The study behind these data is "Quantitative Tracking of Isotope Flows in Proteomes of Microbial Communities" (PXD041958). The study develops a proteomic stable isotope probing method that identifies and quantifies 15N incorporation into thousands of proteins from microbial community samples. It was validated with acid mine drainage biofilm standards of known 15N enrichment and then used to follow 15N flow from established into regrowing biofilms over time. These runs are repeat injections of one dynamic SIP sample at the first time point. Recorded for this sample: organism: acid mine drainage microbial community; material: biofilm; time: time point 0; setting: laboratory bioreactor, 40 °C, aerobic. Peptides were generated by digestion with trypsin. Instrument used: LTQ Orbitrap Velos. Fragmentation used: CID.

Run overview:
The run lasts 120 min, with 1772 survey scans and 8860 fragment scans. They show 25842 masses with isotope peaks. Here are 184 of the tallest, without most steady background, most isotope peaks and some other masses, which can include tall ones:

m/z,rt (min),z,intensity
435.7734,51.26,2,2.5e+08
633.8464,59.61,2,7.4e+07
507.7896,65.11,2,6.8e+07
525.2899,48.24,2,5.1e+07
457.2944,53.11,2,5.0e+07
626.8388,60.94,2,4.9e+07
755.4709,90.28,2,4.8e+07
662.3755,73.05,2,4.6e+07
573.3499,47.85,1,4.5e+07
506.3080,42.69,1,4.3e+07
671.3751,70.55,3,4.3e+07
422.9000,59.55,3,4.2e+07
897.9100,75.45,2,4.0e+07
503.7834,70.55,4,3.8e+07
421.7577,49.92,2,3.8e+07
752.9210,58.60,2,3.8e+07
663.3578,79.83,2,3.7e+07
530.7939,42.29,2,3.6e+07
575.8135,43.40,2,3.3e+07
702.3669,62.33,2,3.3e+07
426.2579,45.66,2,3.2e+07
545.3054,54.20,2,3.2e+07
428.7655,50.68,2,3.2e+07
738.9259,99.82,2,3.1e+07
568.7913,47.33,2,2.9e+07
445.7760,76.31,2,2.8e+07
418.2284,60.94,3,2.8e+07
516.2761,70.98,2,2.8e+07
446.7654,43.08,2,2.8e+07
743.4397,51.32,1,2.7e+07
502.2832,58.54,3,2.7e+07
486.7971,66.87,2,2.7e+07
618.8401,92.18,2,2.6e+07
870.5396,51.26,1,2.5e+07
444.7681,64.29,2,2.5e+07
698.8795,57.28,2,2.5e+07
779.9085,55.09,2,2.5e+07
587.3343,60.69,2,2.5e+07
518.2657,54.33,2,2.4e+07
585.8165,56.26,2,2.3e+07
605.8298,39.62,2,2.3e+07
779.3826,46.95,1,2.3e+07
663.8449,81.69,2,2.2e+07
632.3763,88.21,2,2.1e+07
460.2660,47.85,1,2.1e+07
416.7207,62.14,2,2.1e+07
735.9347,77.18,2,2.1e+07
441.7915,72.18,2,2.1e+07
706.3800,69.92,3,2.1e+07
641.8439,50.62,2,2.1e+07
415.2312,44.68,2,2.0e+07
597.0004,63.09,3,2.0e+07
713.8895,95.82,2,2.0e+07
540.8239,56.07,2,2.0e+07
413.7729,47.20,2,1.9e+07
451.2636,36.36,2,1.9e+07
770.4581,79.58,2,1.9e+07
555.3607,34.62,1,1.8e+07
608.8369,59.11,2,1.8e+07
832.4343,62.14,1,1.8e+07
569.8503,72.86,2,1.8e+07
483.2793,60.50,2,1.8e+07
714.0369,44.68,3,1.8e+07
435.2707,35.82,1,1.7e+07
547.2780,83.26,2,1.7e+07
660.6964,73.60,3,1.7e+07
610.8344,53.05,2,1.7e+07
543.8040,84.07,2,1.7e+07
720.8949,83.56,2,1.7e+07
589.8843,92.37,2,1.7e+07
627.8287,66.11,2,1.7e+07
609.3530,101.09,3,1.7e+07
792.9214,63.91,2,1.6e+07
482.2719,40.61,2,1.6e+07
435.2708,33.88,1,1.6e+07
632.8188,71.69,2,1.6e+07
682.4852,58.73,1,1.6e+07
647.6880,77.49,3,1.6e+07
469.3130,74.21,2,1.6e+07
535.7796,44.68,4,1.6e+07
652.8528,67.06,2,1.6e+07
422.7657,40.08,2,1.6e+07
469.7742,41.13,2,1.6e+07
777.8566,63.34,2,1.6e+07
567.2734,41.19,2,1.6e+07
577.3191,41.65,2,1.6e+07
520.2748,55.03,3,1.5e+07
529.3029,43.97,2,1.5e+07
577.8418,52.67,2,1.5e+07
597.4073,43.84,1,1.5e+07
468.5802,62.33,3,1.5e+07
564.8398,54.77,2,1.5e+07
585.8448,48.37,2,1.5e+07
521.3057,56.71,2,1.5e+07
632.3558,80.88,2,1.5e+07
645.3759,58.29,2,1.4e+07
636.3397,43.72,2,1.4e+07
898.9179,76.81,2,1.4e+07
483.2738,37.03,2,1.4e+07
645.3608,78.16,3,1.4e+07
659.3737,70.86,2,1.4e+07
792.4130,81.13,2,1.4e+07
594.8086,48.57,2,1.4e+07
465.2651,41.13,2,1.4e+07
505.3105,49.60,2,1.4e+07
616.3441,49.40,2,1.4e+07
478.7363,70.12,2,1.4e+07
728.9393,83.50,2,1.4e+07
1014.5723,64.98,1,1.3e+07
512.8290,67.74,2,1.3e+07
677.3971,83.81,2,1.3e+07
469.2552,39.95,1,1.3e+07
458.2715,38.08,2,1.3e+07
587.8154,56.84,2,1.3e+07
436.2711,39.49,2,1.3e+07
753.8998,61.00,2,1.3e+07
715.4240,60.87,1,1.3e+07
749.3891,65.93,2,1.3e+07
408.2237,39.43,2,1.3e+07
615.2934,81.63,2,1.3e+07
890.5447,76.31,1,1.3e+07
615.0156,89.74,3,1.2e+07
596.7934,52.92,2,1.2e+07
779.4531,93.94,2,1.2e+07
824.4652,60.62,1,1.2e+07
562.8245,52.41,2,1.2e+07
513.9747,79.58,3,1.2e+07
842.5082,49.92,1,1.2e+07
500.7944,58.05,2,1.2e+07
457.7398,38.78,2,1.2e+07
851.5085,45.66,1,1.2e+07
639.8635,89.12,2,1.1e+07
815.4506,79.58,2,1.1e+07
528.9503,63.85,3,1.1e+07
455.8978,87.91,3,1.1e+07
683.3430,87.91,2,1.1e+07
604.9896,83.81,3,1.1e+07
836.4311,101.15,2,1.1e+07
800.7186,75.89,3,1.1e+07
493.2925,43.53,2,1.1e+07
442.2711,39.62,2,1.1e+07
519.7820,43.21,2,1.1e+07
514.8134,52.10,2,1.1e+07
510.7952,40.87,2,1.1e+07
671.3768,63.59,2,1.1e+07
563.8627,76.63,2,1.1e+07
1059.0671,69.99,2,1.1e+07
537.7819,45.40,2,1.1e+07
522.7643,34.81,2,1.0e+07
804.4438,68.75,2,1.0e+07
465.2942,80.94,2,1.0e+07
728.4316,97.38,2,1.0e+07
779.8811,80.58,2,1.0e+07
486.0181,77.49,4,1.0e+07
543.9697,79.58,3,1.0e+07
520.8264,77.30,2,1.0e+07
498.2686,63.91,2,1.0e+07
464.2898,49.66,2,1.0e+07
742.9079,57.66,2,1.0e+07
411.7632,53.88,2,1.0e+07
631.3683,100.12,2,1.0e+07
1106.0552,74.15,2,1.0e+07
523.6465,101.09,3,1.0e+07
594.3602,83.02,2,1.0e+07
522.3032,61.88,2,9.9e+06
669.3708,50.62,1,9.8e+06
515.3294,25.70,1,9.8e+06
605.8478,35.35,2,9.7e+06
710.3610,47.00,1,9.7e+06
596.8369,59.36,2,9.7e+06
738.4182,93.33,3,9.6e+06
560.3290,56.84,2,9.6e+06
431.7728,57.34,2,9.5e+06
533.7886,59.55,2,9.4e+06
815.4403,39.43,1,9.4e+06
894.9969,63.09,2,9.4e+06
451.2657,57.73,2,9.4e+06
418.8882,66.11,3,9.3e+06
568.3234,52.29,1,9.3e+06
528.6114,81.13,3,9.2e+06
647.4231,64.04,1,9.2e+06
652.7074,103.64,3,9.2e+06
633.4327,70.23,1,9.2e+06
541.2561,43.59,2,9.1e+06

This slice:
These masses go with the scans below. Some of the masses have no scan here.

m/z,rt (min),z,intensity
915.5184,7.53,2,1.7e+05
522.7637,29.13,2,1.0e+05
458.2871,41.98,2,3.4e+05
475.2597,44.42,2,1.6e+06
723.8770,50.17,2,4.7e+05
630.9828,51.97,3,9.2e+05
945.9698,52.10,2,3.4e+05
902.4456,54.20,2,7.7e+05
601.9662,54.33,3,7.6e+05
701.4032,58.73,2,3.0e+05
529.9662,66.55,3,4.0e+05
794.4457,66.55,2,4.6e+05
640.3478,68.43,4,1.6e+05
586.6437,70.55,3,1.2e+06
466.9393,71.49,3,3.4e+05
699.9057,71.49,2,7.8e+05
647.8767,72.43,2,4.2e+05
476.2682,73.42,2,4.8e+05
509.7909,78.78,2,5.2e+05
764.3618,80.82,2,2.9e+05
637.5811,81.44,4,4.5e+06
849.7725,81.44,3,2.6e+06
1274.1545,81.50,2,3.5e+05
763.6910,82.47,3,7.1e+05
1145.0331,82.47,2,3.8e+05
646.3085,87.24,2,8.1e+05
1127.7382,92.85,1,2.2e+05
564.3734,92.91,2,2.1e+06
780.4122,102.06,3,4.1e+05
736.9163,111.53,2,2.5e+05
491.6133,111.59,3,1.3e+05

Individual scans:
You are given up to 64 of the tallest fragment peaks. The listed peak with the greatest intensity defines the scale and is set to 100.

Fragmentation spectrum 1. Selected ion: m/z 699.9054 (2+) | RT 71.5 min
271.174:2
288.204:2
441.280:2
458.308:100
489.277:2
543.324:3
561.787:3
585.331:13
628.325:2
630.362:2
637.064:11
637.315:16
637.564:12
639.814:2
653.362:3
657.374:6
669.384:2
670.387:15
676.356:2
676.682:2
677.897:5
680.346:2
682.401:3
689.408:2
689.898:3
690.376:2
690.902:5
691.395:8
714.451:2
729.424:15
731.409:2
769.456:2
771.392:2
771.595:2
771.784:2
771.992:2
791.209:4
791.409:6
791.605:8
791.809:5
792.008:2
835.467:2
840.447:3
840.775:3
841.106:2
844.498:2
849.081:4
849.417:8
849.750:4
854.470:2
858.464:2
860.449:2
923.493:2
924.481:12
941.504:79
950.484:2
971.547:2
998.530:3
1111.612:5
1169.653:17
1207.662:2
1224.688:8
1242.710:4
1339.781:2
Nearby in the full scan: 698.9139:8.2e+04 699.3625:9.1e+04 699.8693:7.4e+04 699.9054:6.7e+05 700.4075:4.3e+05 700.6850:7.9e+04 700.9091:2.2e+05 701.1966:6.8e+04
Likeliest peptide: RGTILEVGDGIIR (secure, 99%)
Labelled peaks: 271.174 = y2-NH3 | 288.204 = y2 | 441.280 = y4-NH3 | 458.308 = y4 | 630.362 = y6 | 653.362 = b6-NH3 | 670.387 = b6 | 690.902 = precursor-H2O++ | 691.395 = precursor-NH3++ | 729.424 = y7 | 769.456 = b7 | 840.447 = y8-H2O | 858.464 = y8 | 923.493 = b9-H2O | 924.481 = b9-NH3 | 941.504 = b9 | 971.547 = y9 | 998.530 = b10 | 1111.612 = b11 | 1207.662 = b12-NH3 | 1224.688 = b12 | 1242.710 = y12

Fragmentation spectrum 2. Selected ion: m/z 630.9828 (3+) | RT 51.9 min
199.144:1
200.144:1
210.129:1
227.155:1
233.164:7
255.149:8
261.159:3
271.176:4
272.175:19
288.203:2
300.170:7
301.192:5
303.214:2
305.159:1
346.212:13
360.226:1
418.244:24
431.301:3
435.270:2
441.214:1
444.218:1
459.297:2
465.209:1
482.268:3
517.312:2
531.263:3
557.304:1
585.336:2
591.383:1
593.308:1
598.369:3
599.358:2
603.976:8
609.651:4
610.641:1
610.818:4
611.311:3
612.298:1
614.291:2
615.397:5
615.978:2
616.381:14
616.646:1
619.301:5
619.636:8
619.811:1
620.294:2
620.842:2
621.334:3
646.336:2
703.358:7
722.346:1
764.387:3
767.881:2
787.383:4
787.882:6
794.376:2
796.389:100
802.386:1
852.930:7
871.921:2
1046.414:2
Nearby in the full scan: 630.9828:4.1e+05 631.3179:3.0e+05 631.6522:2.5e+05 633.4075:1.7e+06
Likeliest peptide: WIGENAAADKIEKGM[Oxidation]NK (secure, 99%)
Labelled peaks: 261.159 = y2 | 272.175 = a2 | 300.170 = b2 | 465.209 = y4 | 482.268 = y8++ | 531.263 = y9-NH3++ | 593.308 = y5 | 609.651 = precursor-CH4SO+++ | 610.818 = y11++ | 646.336 = y12++ | 703.358 = y13++ | 722.346 = y6 | 764.387 = y15-CH4SO++ | 767.881 = y14++ | 787.383 = y15-H2O++ | 787.882 = y15-NH3++ | 796.389 = y15++ | 852.930 = y16++

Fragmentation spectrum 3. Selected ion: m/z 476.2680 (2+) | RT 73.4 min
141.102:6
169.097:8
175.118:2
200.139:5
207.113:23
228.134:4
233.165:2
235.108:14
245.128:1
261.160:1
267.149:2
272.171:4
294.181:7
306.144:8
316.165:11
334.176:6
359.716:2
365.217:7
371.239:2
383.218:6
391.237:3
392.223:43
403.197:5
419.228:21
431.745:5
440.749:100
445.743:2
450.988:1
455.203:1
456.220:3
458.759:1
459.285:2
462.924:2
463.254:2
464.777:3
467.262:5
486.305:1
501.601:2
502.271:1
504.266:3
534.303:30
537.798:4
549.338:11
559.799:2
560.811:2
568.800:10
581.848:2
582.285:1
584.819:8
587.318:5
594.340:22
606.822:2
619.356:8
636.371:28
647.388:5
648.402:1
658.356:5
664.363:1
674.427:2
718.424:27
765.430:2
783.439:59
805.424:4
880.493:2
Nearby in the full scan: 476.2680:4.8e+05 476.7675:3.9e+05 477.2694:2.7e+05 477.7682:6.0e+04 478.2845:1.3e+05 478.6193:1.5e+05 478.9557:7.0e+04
Likeliest peptide: none found

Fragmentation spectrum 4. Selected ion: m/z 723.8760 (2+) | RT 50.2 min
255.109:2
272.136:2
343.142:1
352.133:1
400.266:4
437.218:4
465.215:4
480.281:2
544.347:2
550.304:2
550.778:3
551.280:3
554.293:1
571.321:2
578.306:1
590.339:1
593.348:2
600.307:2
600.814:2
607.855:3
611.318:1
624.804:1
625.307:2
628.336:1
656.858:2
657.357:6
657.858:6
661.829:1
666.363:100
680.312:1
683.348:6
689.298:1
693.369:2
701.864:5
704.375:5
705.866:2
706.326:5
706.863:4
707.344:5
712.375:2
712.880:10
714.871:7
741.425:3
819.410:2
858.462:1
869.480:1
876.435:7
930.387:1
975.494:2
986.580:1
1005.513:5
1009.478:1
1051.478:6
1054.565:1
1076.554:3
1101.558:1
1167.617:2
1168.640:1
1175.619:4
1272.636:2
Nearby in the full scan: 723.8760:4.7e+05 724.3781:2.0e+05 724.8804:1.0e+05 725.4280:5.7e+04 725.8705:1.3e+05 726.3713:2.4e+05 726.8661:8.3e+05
Likeliest peptide: DRVTVGIGAGQMSR (secure, 99%)
Labelled peaks: 255.109 = b2-NH3 | 272.136 = b2 | 554.293 = b5-NH3 | 571.321 = b5 | 611.318 = b6-NH3 | 628.336 = b6 | 657.357 = y13-H2O++ | 657.858 = y13-NH3++ | 666.363 = y13++ | 689.298 = y7-NH3 | 706.326 = y7 | 714.871 = precursor-H2O++ | 741.425 = b7 | 819.410 = y8 | 869.480 = b9 | 876.435 = y9 | 975.494 = y10 | 1054.565 = b11 | 1076.554 = y11 | 1175.619 = y12 | 1272.636 = b13

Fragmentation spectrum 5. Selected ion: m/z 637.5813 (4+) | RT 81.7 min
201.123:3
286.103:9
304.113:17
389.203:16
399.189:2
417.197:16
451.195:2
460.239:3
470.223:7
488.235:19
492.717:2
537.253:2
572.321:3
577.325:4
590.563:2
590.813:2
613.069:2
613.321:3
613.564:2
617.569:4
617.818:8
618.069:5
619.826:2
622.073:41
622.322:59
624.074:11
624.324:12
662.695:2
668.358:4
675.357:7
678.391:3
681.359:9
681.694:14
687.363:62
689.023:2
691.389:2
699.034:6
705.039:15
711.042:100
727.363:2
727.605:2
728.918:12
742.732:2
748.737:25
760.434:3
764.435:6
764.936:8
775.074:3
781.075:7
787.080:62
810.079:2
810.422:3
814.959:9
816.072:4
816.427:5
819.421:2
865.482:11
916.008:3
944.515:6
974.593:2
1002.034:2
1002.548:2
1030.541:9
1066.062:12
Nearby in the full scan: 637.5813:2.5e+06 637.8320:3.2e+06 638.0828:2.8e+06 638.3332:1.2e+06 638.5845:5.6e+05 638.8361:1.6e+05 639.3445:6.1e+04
Likeliest peptide: TSDIAGDGTTTATVLAHAIYREGVK (secure, 99%)
Labelled peaks: 201.123 = internal-TV | 286.103 = b3-H2O | 304.113 = b3 | 389.203 = a4 | 399.189 = b4-H2O | 417.197 = b4 | 460.239 = a5 | 470.223 = b5-H2O | 488.235 = b5 | 572.321 = y10++ | 577.325 = y16+++ | 590.563 = y23++++ | 590.813 = y23++++ isotope | 668.358 = y19+++ | 678.391 = y12++ | 687.363 = y20+++ | 711.042 = y21+++ | 728.918 = y13++ | 748.737 = y22+++ | 764.435 = y14++ | 764.936 = y14++ isotope | 787.080 = y23+++ | 814.959 = y15++ | 865.482 = y16++ | 916.008 = y17++ | 944.515 = y18++ | 1002.034 = y19++ | 1030.541 = y20++ | 1066.062 = y21++

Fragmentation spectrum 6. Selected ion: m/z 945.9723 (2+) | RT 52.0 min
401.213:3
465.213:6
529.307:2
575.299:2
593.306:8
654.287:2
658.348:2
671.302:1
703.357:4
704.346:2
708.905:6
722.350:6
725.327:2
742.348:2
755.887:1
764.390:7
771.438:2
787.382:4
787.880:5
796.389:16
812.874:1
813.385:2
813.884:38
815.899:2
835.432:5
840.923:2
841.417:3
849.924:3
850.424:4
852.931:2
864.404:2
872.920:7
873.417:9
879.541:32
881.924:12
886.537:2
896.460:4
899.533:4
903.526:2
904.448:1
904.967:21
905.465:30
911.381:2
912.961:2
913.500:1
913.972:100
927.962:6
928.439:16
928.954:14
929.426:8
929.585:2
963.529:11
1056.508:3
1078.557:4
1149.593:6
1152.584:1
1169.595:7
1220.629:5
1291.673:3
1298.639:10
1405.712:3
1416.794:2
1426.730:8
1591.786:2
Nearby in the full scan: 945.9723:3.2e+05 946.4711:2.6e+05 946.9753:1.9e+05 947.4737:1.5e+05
Same neutral mass as scan 2, in a different charge state and at about the same time. Shared peaks include that scan's y4, y5, y6, y13++, y15++ and y16++.
Likeliest peptide: WIGENAAADKIEKGM[Oxidation]NK (secure, 99%)
Labelled peaks: 401.213 = y4-CH4SO | 465.213 = y4 | 529.307 = y5-CH4SO | 575.299 = y10++ | 593.306 = y5 | 654.287 = b6-NH3 | 658.348 = y6-CH4SO | 703.357 = y13++ | 704.346 = y6-H2O | 722.350 = y6 | 725.327 = b7-NH3 | 742.348 = b7 | 764.390 = y15-CH4SO++ | 771.438 = y7-CH4SO | 787.382 = y15-H2O++ | 787.880 = y15-NH3++ | 796.389 = y15++ | 813.385 = b8 | 815.899 = b15++ | 835.432 = y7 | 852.931 = y16++ | 864.404 = b16-NH3++ | 872.920 = b16++ | 873.417 = b16++ isotope | 899.533 = y8-CH4SO | 911.381 = b9-NH3 | 913.972 = precursor-CH4SO++ | 963.529 = y8 | 1056.508 = b10 | 1078.557 = y9 | 1149.593 = y10 | 1169.595 = b11 | 1220.629 = y11 | 1291.673 = y12 | 1298.639 = b12 | 1405.712 = y13 | 1426.730 = b13 | 1591.786 = y15

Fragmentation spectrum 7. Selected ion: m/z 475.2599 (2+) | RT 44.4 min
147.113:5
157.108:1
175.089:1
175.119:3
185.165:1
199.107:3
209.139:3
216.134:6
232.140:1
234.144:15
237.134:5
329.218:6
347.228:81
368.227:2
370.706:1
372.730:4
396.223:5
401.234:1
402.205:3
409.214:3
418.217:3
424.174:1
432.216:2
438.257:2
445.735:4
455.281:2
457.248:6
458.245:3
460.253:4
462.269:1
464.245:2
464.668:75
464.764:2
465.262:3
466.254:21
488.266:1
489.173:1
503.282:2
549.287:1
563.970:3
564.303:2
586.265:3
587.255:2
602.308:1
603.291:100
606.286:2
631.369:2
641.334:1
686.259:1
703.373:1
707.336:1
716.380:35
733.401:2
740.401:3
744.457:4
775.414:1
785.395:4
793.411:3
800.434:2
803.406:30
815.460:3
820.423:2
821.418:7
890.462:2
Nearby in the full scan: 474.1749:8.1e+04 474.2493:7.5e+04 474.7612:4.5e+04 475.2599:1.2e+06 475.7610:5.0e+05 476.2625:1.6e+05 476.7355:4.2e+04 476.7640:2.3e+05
Likeliest peptide: RMLSDLSK (secure, 99%)
Labelled peaks: 147.113 = y1 | 216.134 = y2-H2O | 234.144 = y2 | 329.218 = y3-H2O | 347.228 = y3 | 401.234 = b3 | 402.205 = b7++ | 466.254 = precursor-H2O++ | 488.266 = b4 | 549.287 = y5 | 586.265 = b5-NH3 | 603.291 = b5 | 716.380 = b6 | 775.414 = a7 | 785.395 = b7-H2O | 793.411 = y7 | 803.406 = b7

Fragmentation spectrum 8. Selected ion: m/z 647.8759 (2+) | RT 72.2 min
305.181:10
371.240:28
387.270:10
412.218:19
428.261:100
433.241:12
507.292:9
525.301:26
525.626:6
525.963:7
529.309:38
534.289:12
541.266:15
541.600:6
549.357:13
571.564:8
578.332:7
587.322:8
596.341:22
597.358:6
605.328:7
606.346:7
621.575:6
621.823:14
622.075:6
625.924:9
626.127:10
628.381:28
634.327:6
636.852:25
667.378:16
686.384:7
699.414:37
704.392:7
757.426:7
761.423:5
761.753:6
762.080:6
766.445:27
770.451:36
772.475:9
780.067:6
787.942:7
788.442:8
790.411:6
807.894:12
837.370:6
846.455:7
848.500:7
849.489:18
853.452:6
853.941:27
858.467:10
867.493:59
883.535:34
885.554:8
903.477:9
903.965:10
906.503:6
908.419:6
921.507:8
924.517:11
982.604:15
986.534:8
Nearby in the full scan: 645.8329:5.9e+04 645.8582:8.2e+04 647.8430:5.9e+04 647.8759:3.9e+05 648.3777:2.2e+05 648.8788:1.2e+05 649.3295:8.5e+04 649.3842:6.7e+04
Likeliest peptide: SPGAVLAAVTGPVR (secure, 99%)
Labelled peaks: 371.240 = y3 | 412.218 = b5 | 428.261 = y4 | 507.292 = b6-H2O | 525.301 = b6 | 529.309 = y5 | 578.332 = b7-H2O | 596.341 = b7 | 628.381 = y6 | 667.378 = b8 | 699.414 = y7 | 766.445 = b9 | 770.451 = y8 | 849.489 = b10-H2O | 867.493 = b10 | 883.535 = y9 | 906.503 = b11-H2O | 924.517 = b11 | 982.604 = y10

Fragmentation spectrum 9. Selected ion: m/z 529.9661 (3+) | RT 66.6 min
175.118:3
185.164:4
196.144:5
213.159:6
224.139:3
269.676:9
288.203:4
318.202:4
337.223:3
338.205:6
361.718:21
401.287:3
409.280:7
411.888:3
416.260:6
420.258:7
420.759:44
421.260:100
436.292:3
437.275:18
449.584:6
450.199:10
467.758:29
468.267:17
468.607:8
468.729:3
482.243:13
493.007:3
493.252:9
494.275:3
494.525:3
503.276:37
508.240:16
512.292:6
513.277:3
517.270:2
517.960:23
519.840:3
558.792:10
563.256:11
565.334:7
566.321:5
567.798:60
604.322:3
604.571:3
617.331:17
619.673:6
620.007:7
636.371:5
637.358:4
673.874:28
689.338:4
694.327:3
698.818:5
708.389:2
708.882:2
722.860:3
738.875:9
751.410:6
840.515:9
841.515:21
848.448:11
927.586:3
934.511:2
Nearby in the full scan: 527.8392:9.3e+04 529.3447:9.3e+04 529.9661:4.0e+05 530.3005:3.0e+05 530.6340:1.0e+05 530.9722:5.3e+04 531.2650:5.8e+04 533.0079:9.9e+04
Likeliest peptide: QILVQ[Deamidated]APDSPHILR (secure, 99%)
Labelled peaks: 175.118 = y1 | 185.164 = internal-LV-CO | 213.159 = internal-LV | 224.139 = b2-H2O | 269.676 = y4++ | 288.203 = y2 | 318.202 = y5++ | 337.223 = b3-H2O | 338.205 = b3-NH3 | 361.718 = y6++ | 401.287 = y3 | 411.888 = y11+++ | 436.292 = b4-H2O | 437.275 = b4-NH3 | 449.584 = y12+++ | 467.758 = y8++ | 494.275 = y9-H2O++ | 503.276 = y9++ | 558.792 = y10-H2O++ | 565.334 = b5-H2O | 566.321 = b5-NH3 | 567.798 = y10++ | 617.331 = y11++ | 636.371 = b6-H2O | 637.358 = b6-NH3 | 673.874 = y12++ | 848.448 = b8-H2O | 934.511 = y8

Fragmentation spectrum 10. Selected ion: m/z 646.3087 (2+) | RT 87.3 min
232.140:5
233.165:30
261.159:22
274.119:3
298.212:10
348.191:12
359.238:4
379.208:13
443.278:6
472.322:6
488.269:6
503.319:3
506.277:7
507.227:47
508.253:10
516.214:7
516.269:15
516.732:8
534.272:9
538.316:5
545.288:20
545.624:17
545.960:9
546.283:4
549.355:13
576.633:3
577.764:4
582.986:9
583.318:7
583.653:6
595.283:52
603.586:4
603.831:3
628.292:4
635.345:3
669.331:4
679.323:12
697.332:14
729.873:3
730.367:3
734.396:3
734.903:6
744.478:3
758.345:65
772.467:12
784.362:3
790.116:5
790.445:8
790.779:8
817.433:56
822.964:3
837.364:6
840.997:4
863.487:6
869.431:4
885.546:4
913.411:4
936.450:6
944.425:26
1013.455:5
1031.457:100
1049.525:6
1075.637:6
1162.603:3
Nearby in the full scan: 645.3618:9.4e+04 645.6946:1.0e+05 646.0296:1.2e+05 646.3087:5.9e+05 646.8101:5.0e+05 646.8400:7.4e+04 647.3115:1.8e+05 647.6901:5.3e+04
Likeliest peptide: FLSWYSEFGR (secure, 99%)
Labelled peaks: 232.140 = y2 | 233.165 = a2 | 261.159 = b2 | 274.119 = internal-SW | 348.191 = b3 | 379.208 = y3 | 506.277 = a4 | 507.227 = y8-H2O++ | 508.253 = y4 | 534.272 = b4 | 595.283 = y5 | 679.323 = b5-H2O | 697.332 = b5 | 758.345 = y6 | 784.362 = b6 | 913.411 = b7 | 944.425 = y7 | 1013.455 = y8-H2O | 1031.457 = y8

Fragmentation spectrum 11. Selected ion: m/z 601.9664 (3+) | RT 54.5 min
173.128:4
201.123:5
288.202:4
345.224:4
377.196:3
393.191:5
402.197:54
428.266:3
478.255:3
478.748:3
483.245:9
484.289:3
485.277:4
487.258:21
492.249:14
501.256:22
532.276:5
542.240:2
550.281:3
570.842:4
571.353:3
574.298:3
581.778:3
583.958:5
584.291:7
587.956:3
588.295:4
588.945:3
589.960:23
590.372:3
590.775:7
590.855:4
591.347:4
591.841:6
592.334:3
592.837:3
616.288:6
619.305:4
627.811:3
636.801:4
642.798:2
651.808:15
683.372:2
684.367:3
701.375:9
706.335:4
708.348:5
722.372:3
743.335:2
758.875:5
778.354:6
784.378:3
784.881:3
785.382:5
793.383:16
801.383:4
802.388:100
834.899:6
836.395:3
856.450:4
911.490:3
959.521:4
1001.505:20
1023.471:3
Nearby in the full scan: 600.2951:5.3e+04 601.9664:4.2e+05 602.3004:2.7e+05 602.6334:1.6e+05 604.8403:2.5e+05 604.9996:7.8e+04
Likeliest peptide: TVSTIAGHSFPSSGDGVGK (secure, 99%)
Labelled peaks: 173.128 = a2 | 201.123 = b2 | 393.191 = y9-H2O++ | 402.197 = y9++ | 492.249 = b10-H2O++ | 501.256 = b10++ | 532.276 = y6 | 584.291 = b12-H2O++ | 616.288 = y13++ | 619.305 = y7 | 627.811 = b13-H2O++ | 642.798 = y14-H2O++ | 651.808 = y14++ | 706.335 = y8 | 708.348 = y15++ | 758.875 = y16++ | 785.382 = y9-H2O | 793.383 = y17-H2O++ | 802.388 = y17++ | 1001.505 = b10

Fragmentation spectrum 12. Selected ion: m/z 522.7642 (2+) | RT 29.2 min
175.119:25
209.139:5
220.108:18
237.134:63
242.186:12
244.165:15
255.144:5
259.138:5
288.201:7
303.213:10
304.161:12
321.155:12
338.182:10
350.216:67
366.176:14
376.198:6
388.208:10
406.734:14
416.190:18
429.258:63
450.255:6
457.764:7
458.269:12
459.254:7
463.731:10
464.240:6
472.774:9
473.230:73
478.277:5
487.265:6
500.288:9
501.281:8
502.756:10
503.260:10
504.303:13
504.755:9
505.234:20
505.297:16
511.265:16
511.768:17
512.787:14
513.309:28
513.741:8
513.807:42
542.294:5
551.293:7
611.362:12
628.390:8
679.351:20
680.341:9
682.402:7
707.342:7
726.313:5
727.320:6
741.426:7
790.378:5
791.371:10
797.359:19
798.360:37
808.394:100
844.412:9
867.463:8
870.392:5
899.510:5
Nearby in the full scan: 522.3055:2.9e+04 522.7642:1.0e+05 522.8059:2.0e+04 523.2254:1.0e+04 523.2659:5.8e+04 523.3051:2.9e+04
Likeliest peptide: VHQ[Deamidated]QNVYR (secure, 99%)
Labelled peaks: 175.119 = y1 | 209.139 = a2 | 237.134 = b2 | 321.155 = y2-NH3 | 338.182 = y2 | 366.176 = b3 | 473.230 = y7++ | 551.293 = y4 | 679.351 = y5 | 707.342 = b6 | 791.371 = y6-NH3 | 808.394 = y6

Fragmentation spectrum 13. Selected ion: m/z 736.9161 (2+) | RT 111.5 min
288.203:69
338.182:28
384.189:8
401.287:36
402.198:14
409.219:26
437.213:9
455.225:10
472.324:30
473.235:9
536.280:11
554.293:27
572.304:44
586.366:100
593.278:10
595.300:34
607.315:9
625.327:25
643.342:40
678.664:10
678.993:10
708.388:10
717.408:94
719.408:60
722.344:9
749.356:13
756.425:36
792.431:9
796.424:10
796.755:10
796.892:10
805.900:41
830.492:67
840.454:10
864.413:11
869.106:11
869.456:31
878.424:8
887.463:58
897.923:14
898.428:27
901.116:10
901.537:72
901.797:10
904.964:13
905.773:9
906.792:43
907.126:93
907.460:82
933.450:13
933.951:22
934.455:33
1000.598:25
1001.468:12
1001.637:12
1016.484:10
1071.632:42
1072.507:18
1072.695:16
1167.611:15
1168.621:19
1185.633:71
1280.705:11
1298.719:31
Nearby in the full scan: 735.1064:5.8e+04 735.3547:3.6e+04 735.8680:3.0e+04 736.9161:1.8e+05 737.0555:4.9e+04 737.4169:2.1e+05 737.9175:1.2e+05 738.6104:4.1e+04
Likeliest peptide: GGSTVAVAIMNALLR (secure, 99%)
Labelled peaks: 288.203 = y2 | 384.189 = b5-H2O | 401.287 = y3 | 402.198 = b5 | 455.225 = b6-H2O | 472.324 = y4 | 473.235 = b6 | 554.293 = b7-H2O | 572.304 = b7 | 586.366 = y5 | 625.327 = b8-H2O | 643.342 = b8 | 717.408 = y6 | 756.425 = b9 | 830.492 = y7 | 869.456 = b10-H2O | 887.463 = b10 | 901.537 = y8 | 1000.598 = y9 | 1071.632 = y10 | 1167.611 = b13-H2O | 1168.621 = b13-H2O isotope | 1185.633 = b13 | 1280.705 = b14-H2O | 1298.719 = b14

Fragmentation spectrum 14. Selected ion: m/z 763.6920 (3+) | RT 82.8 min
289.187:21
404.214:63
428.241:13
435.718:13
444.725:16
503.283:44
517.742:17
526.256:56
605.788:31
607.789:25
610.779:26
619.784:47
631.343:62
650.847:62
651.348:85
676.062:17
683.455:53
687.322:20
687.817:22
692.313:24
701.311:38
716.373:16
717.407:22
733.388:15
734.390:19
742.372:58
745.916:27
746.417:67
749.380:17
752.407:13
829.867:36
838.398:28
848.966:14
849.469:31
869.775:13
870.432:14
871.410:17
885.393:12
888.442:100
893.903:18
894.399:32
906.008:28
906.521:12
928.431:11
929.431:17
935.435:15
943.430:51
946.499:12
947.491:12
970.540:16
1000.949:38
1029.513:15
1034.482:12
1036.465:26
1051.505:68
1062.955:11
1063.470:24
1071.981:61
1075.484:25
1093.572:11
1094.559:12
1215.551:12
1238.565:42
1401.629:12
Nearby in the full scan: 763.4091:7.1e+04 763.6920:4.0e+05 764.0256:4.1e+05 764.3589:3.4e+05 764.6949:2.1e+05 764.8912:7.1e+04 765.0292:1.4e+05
Likeliest peptide: LWHFAGTDFYYQEQVDAAK (secure, 99%)
Labelled peaks: 289.187 = y3 | 404.214 = y4 | 435.718 = y8-H2O++ | 444.725 = y8++ | 503.283 = y5 | 517.742 = y9-NH3++ | 526.256 = y9++ | 607.789 = y10++ | 610.779 = b10-H2O++ | 619.784 = b10++ | 631.343 = y6 | 692.313 = b11-H2O++ | 701.311 = b11++ | 742.372 = y7-H2O | 829.867 = b13++ | 870.432 = y8-H2O | 871.410 = y8-NH3 | 888.442 = y8 | 893.903 = b14++ | 894.399 = b14++ isotope | 928.431 = b8 | 943.430 = b15++ | 1000.949 = b16++ | 1034.482 = y9-NH3 | 1036.465 = b17++ | 1051.505 = y9 | 1063.470 = b18-NH3++ | 1071.981 = b18++ | 1238.565 = b10 | 1401.629 = b11

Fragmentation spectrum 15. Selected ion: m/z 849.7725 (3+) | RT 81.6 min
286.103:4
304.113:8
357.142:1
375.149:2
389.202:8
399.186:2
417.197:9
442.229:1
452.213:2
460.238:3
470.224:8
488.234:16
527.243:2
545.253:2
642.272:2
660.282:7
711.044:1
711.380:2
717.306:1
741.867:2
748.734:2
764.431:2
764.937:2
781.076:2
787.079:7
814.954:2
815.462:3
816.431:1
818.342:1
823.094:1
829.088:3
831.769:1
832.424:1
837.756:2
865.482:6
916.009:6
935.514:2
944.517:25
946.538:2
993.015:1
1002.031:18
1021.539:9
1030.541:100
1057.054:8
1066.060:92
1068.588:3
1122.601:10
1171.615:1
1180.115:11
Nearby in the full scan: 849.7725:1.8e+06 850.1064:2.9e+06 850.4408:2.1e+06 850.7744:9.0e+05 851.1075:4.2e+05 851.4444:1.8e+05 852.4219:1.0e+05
The same neutral mass as scan 5, at another charge and at about the same time. Shared peaks include scan 5's y16++, y17++, y18++, y19++, y20++, y21++, y22+++ and y23+++.
Likeliest peptide: TSDIAGDGTTTATVLAHAIYREGVK (probable, 90%)
Labelled peaks: 286.103 = b3-H2O | 304.113 = b3 | 375.149 = internal-DGTT | 389.202 = a4 | 399.186 = b4-H2O | 417.197 = b4 | 460.238 = a5 | 470.224 = b5-H2O | 488.234 = b5 | 527.243 = b6-H2O | 545.253 = b6 | 642.272 = b7-H2O | 660.282 = b7 | 717.306 = b8 | 748.734 = y22+++ | 764.431 = y14++ | 764.937 = y14++ isotope | 787.079 = y23+++ | 814.954 = y15++ | 815.462 = y15++ isotope | 865.482 = y16++ | 916.009 = y17++ | 944.517 = y18++ | 993.015 = y19-H2O++ | 1002.031 = y19++ | 1021.539 = y20-H2O++ | 1030.541 = y20++ | 1057.054 = y21-H2O++ | 1066.060 = y21++ | 1122.601 = y22++ | 1180.115 = y23++

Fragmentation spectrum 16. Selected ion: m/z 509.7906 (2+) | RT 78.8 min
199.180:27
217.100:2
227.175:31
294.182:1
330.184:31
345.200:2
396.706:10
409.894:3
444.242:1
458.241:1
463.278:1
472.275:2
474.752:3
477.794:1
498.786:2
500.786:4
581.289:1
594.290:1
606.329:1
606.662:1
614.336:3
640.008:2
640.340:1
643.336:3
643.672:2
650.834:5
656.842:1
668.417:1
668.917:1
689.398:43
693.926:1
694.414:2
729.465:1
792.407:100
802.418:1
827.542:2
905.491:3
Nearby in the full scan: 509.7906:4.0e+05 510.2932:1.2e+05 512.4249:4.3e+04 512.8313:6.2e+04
Likeliest peptide: ILCPALNFK (secure, 98%)
Labelled peaks: 199.180 = a2 | 217.100 = internal-LC | 227.175 = b2 | 294.182 = y2 | 330.184 = b3 | 345.200 = y6++ | 396.706 = y7++ | 500.786 = precursor-H2O++ | 689.398 = y6 | 792.407 = y7 | 905.491 = y8

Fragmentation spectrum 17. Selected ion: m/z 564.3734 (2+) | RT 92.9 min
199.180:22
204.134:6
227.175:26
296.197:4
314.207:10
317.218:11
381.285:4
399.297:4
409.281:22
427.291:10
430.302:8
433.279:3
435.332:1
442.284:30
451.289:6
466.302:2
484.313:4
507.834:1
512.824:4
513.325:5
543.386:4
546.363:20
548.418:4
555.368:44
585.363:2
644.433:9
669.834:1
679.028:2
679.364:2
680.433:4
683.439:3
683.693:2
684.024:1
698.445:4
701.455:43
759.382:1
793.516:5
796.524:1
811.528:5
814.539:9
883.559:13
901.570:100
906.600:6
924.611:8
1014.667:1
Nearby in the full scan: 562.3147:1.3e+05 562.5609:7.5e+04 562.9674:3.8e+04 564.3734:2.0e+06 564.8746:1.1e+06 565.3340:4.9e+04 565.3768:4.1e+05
Likeliest peptide: LLSLGTIILGK (secure, 99%)
Labelled peaks: 199.180 = a2 | 204.134 = y2 | 227.175 = b2 | 296.197 = b3-H2O | 314.207 = b3 | 317.218 = y3 | 399.297 = a4 | 409.281 = b4-H2O | 427.291 = b4 | 430.302 = y4 | 442.284 = y9-H2O++ | 451.289 = y9++ | 466.302 = b5-H2O | 484.313 = b5 | 507.834 = y10++ | 543.386 = y5 | 555.368 = precursor-H2O++ | 585.363 = b6 | 644.433 = y6 | 680.433 = b7-H2O | 683.439 = y7-H2O | 698.445 = b7 | 701.455 = y7 | 793.516 = b8-H2O | 796.524 = y8-H2O | 811.528 = b8 | 814.539 = y8 | 883.559 = y9-H2O | 901.570 = y9 | 906.600 = b9-H2O | 924.611 = b9

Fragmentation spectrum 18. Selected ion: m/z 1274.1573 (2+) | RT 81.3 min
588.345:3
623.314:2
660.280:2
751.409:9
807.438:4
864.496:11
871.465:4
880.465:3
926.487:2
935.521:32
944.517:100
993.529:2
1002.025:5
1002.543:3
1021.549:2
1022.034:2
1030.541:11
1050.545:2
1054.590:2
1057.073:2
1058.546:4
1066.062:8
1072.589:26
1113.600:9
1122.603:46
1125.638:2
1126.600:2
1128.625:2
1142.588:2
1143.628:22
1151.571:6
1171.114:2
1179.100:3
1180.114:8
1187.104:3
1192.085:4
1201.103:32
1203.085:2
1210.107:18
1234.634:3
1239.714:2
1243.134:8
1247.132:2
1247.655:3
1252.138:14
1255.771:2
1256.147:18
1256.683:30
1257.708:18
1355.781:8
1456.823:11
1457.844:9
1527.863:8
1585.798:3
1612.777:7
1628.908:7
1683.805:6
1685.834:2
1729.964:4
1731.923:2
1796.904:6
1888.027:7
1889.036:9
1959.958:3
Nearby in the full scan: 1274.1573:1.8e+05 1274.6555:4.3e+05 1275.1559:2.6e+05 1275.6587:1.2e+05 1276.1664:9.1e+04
The same neutral mass as scan 5, at another charge and at about the same time. The peaks in common include scan 5's y18++, y19++, y20++ and y21++.
Likeliest peptide: TSDIAGDGTTTATVLAHAIYREGVK (secure, 99%)
Labelled peaks: 588.345 = y5 | 660.280 = b7 | 751.409 = y6 | 864.496 = y7 | 935.521 = y8 | 944.517 = y18++ | 993.529 = y19-NH3++ | 1002.025 = y19++ | 1022.034 = y20-NH3++ | 1030.541 = y20++ | 1054.590 = y9-H2O | 1058.546 = b21++ | 1066.062 = y21++ | 1072.589 = y9 | 1113.600 = y22-H2O++ | 1122.603 = y22++ | 1126.600 = y10-NH3 | 1143.628 = y10 | 1151.571 = b23++ | 1171.114 = y23-H2O++ | 1180.114 = y23++ | 1192.085 = b24-H2O++ | 1201.103 = b24++ | 1355.781 = y12 | 1456.823 = y13 | 1527.863 = y14 | 1612.777 = b17 | 1628.908 = y15 | 1683.805 = b18 | 1729.964 = y16 | 1796.904 = b19 | 1888.027 = y18 | 1889.036 = y18 isotope | 1959.958 = b20

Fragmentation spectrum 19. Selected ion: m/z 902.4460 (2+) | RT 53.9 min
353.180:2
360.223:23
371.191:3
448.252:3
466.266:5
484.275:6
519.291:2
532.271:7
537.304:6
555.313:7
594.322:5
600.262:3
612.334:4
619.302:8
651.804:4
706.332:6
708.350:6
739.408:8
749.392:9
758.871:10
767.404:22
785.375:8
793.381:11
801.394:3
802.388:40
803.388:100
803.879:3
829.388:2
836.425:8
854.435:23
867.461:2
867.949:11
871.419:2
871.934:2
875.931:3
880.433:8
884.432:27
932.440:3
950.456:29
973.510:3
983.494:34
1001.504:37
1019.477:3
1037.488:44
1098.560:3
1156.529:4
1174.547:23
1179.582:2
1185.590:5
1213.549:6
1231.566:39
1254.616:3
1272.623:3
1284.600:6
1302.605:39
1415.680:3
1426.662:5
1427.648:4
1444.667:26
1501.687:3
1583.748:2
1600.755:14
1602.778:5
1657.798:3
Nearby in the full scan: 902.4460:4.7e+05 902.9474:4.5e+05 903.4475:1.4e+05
Same neutral mass as scan 11, in a different charge state. Recurring here: scan 11's b10, y6, y7, y8, y14++, y15++, y16++ and y17++.
Likeliest peptide: TVSTIAGHSFPSSGDGVGK (secure, 99%)
Labelled peaks: 360.223 = y4 | 371.191 = b4-H2O | 484.275 = b5-H2O | 532.271 = y6 | 555.313 = b6-H2O | 612.334 = b7-H2O | 619.302 = y7 | 651.804 = y14++ | 706.332 = y8 | 708.350 = y15++ | 739.408 = a8 | 749.392 = b8-H2O | 758.871 = y16++ | 767.404 = b8 | 785.375 = y9-H2O | 793.381 = y17-H2O++ | 802.388 = y17++ | 803.388 = y9 | 829.388 = b18++ | 836.425 = b9-H2O | 854.435 = b9 | 932.440 = y10-H2O | 950.456 = y10 | 973.510 = a10 | 983.494 = b10-H2O | 1001.504 = b10 | 1019.477 = y11-H2O | 1037.488 = y11 | 1098.560 = b11 | 1156.529 = y12-H2O | 1174.547 = y12 | 1185.590 = b12 | 1213.549 = y13-H2O | 1231.566 = y13 | 1254.616 = b13-H2O | 1272.623 = b13 | 1284.600 = y14-H2O | 1302.605 = y14 | 1415.680 = y15 | 1426.662 = b15-H2O | 1444.667 = b15 | 1501.687 = b16 | 1600.755 = b17

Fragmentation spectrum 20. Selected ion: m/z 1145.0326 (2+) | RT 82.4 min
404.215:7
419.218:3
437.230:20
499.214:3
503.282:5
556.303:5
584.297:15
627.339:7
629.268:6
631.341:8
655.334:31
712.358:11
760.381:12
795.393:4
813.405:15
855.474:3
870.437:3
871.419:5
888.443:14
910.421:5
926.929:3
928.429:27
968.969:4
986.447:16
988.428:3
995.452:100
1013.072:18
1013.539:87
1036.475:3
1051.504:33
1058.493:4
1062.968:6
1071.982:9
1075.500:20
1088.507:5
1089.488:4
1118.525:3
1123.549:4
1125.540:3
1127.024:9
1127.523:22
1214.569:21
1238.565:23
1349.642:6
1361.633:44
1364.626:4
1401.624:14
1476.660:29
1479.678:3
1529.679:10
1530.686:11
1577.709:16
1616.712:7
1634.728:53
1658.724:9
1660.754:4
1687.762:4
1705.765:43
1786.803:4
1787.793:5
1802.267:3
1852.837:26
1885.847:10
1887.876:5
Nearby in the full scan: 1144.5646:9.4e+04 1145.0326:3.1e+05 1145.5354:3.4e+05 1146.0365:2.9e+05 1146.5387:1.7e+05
The same neutral mass as scan 14, at another charge and at about the same time. Recurring here: that scan's b10, b11, b18++, y4, y5, y6, y8 and y9.
Likeliest peptide: LWHFAGTDFYYQEQVDAAK (secure, 99%)
Labelled peaks: 404.215 = y4 | 419.218 = b3-H2O | 437.230 = b3 | 503.282 = y5 | 556.303 = a4 | 584.297 = b4 | 627.339 = a5 | 631.341 = y6 | 655.334 = b5 | 712.358 = b6 | 760.381 = y7 | 795.393 = b7-H2O | 813.405 = b7 | 870.437 = y8-H2O | 871.419 = y8-NH3 | 888.443 = y8 | 910.421 = b8-H2O | 926.929 = y16++ | 928.429 = b8 | 986.447 = y17-H2O++ | 995.452 = y17++ | 1051.504 = y9 | 1062.968 = b18-H2O++ | 1071.982 = b18++ | 1075.500 = b9 | 1214.569 = y10 | 1238.565 = b10 | 1361.633 = y11 | 1401.624 = b11 | 1476.660 = y12 | 1529.679 = b12 | 1530.686 = b12 isotope | 1577.709 = y13 | 1616.712 = y14-H2O | 1634.728 = y14 | 1658.724 = b13 | 1687.762 = y15-H2O | 1705.765 = y15 | 1852.837 = y16 | 1885.847 = b15

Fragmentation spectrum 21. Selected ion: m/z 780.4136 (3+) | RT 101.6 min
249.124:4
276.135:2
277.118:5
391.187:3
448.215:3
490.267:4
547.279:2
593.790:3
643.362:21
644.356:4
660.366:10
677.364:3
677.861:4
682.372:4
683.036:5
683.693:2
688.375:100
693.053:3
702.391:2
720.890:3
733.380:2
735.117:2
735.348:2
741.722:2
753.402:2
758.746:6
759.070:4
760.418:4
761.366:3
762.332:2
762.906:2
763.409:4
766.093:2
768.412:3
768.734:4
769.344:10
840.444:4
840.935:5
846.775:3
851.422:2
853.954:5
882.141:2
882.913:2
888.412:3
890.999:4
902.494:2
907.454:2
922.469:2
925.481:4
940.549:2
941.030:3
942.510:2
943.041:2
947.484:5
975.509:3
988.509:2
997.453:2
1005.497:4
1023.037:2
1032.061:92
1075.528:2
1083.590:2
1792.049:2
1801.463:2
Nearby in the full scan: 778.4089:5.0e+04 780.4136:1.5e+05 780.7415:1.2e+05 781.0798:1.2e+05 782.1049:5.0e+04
Likeliest peptide: FQ[Deamidated]PGETVLIHVTNELGLVESR (uncertain, 45%)
Labelled peaks: 249.124 = a2 | 277.118 = b2 | 391.187 = y3 | 490.267 = y4 | 660.366 = y6 | 677.364 = y12++ | 677.861 = y12++ isotope | 688.375 = y19+++ | 840.444 = b15++ | 902.494 = y8 | 925.481 = b17++ | 1023.037 = y19-H2O++ | 1032.061 = y19++

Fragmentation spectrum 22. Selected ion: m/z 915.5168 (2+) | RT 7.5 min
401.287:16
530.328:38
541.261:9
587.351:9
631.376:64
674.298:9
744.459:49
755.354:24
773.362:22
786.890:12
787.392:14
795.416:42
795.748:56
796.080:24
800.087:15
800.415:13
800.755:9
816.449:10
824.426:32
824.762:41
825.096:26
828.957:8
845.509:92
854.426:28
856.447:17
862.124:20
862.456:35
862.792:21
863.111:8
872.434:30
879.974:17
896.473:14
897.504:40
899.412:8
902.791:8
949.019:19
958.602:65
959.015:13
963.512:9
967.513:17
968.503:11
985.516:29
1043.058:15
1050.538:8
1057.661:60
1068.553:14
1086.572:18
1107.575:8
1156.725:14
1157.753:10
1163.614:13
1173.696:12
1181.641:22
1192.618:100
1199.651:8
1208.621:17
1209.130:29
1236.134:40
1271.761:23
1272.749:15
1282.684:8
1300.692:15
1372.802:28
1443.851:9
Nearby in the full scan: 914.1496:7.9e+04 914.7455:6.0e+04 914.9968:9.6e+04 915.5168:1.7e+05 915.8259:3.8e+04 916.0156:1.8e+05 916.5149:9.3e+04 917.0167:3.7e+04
Likeliest peptide: EGVTATDVVLTLTELLR (secure, 99%)
Labelled peaks: 401.287 = y3 | 530.328 = y4 | 541.261 = b6-H2O | 631.376 = y5 | 674.298 = b7 | 744.459 = y6 | 755.354 = b8-H2O | 773.362 = b8 | 845.509 = y7 | 854.426 = b9-H2O | 872.434 = b9 | 958.602 = y8 | 967.513 = b10-H2O | 985.516 = b10 | 1057.661 = y9 | 1068.553 = b11-H2O | 1086.572 = b11 | 1156.725 = y10 | 1181.641 = b12-H2O | 1199.651 = b12 | 1271.761 = y11 | 1282.684 = b13-H2O | 1300.692 = b13 | 1372.802 = y12 | 1443.851 = y13

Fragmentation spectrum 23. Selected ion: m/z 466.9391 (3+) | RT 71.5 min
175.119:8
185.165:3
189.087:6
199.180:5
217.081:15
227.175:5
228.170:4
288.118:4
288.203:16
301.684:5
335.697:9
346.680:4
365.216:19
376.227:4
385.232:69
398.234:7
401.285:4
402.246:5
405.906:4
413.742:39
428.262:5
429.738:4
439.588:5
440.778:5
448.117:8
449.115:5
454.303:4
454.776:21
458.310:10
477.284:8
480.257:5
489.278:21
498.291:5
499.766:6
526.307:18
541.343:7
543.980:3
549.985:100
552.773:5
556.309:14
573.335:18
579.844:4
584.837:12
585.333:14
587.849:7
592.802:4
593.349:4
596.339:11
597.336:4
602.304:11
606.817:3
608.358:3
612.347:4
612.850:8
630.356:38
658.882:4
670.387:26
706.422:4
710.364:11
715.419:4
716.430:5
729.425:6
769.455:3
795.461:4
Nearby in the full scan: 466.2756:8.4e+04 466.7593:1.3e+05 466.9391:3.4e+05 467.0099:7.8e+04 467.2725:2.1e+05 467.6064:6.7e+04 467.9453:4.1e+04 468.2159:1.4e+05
Same neutral mass as scan 1, in a different charge state and at about the same time. Shared peaks include that scan's b6, b7, y2, y4, y6 and y7.
Likeliest peptide: RGTILEVGDGIIR (secure, 99%)
Labelled peaks: 175.119 = y1 | 199.180 = internal-IL-CO | 227.175 = internal-IL | 288.203 = y2 | 335.697 = b6++ | 365.216 = y7++ | 376.227 = b7-H2O++ | 385.232 = b7++ | 401.285 = y3 | 413.742 = b8++ | 428.262 = b4 | 429.738 = y8++ | 458.310 = y4 | 499.766 = b10++ | 541.343 = b5 | 556.309 = b11++ | 573.335 = y5 | 584.837 = y11-NH3++ | 593.349 = y11++ | 612.347 = y6-H2O | 612.850 = b12++ | 630.356 = y6 | 670.387 = b6 | 729.425 = y7 | 769.455 = b7

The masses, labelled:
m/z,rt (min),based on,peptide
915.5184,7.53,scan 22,EGVTATDVVLTLTELLR
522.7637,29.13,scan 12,VHQ[Deamidated]QNVYR
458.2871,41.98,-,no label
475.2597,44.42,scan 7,RMLSDLSK
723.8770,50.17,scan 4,DRVTVGIGAGQMSR
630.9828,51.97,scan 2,WIGENAAADKIEKGM[Oxidation]NK
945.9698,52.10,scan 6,WIGENAAADKIEKGM[Oxidation]NK
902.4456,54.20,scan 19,TVSTIAGHSFPSSGDGVGK
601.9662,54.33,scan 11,TVSTIAGHSFPSSGDGVGK
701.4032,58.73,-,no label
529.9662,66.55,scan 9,QILVQ[Deamidated]APDSPHILR
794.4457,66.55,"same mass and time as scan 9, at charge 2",QILVQ[Deamidated]APDSPHILR
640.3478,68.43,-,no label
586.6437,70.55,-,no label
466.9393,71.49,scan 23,RGTILEVGDGIIR
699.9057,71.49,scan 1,RGTILEVGDGIIR
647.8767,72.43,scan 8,SPGAVLAAVTGPVR
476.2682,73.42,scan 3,no label
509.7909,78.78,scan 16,ILCPALNFK
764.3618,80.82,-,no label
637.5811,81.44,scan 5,TSDIAGDGTTTATVLAHAIYREGVK
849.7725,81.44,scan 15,TSDIAGDGTTTATVLAHAIYREGVK
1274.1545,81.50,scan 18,TSDIAGDGTTTATVLAHAIYREGVK
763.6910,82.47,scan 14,LWHFAGTDFYYQEQVDAAK
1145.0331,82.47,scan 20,LWHFAGTDFYYQEQVDAAK
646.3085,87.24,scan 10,FLSWYSEFGR
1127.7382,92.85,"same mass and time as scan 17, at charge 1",LLSLGTIILGK
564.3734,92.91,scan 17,LLSLGTIILGK
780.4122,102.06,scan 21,FQ[Deamidated]PGETVLIHVTNELGLVESR (only a guess)
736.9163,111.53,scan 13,GGSTVAVAIMNALLR
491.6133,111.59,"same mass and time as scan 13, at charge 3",GGSTVAVAIMNALLR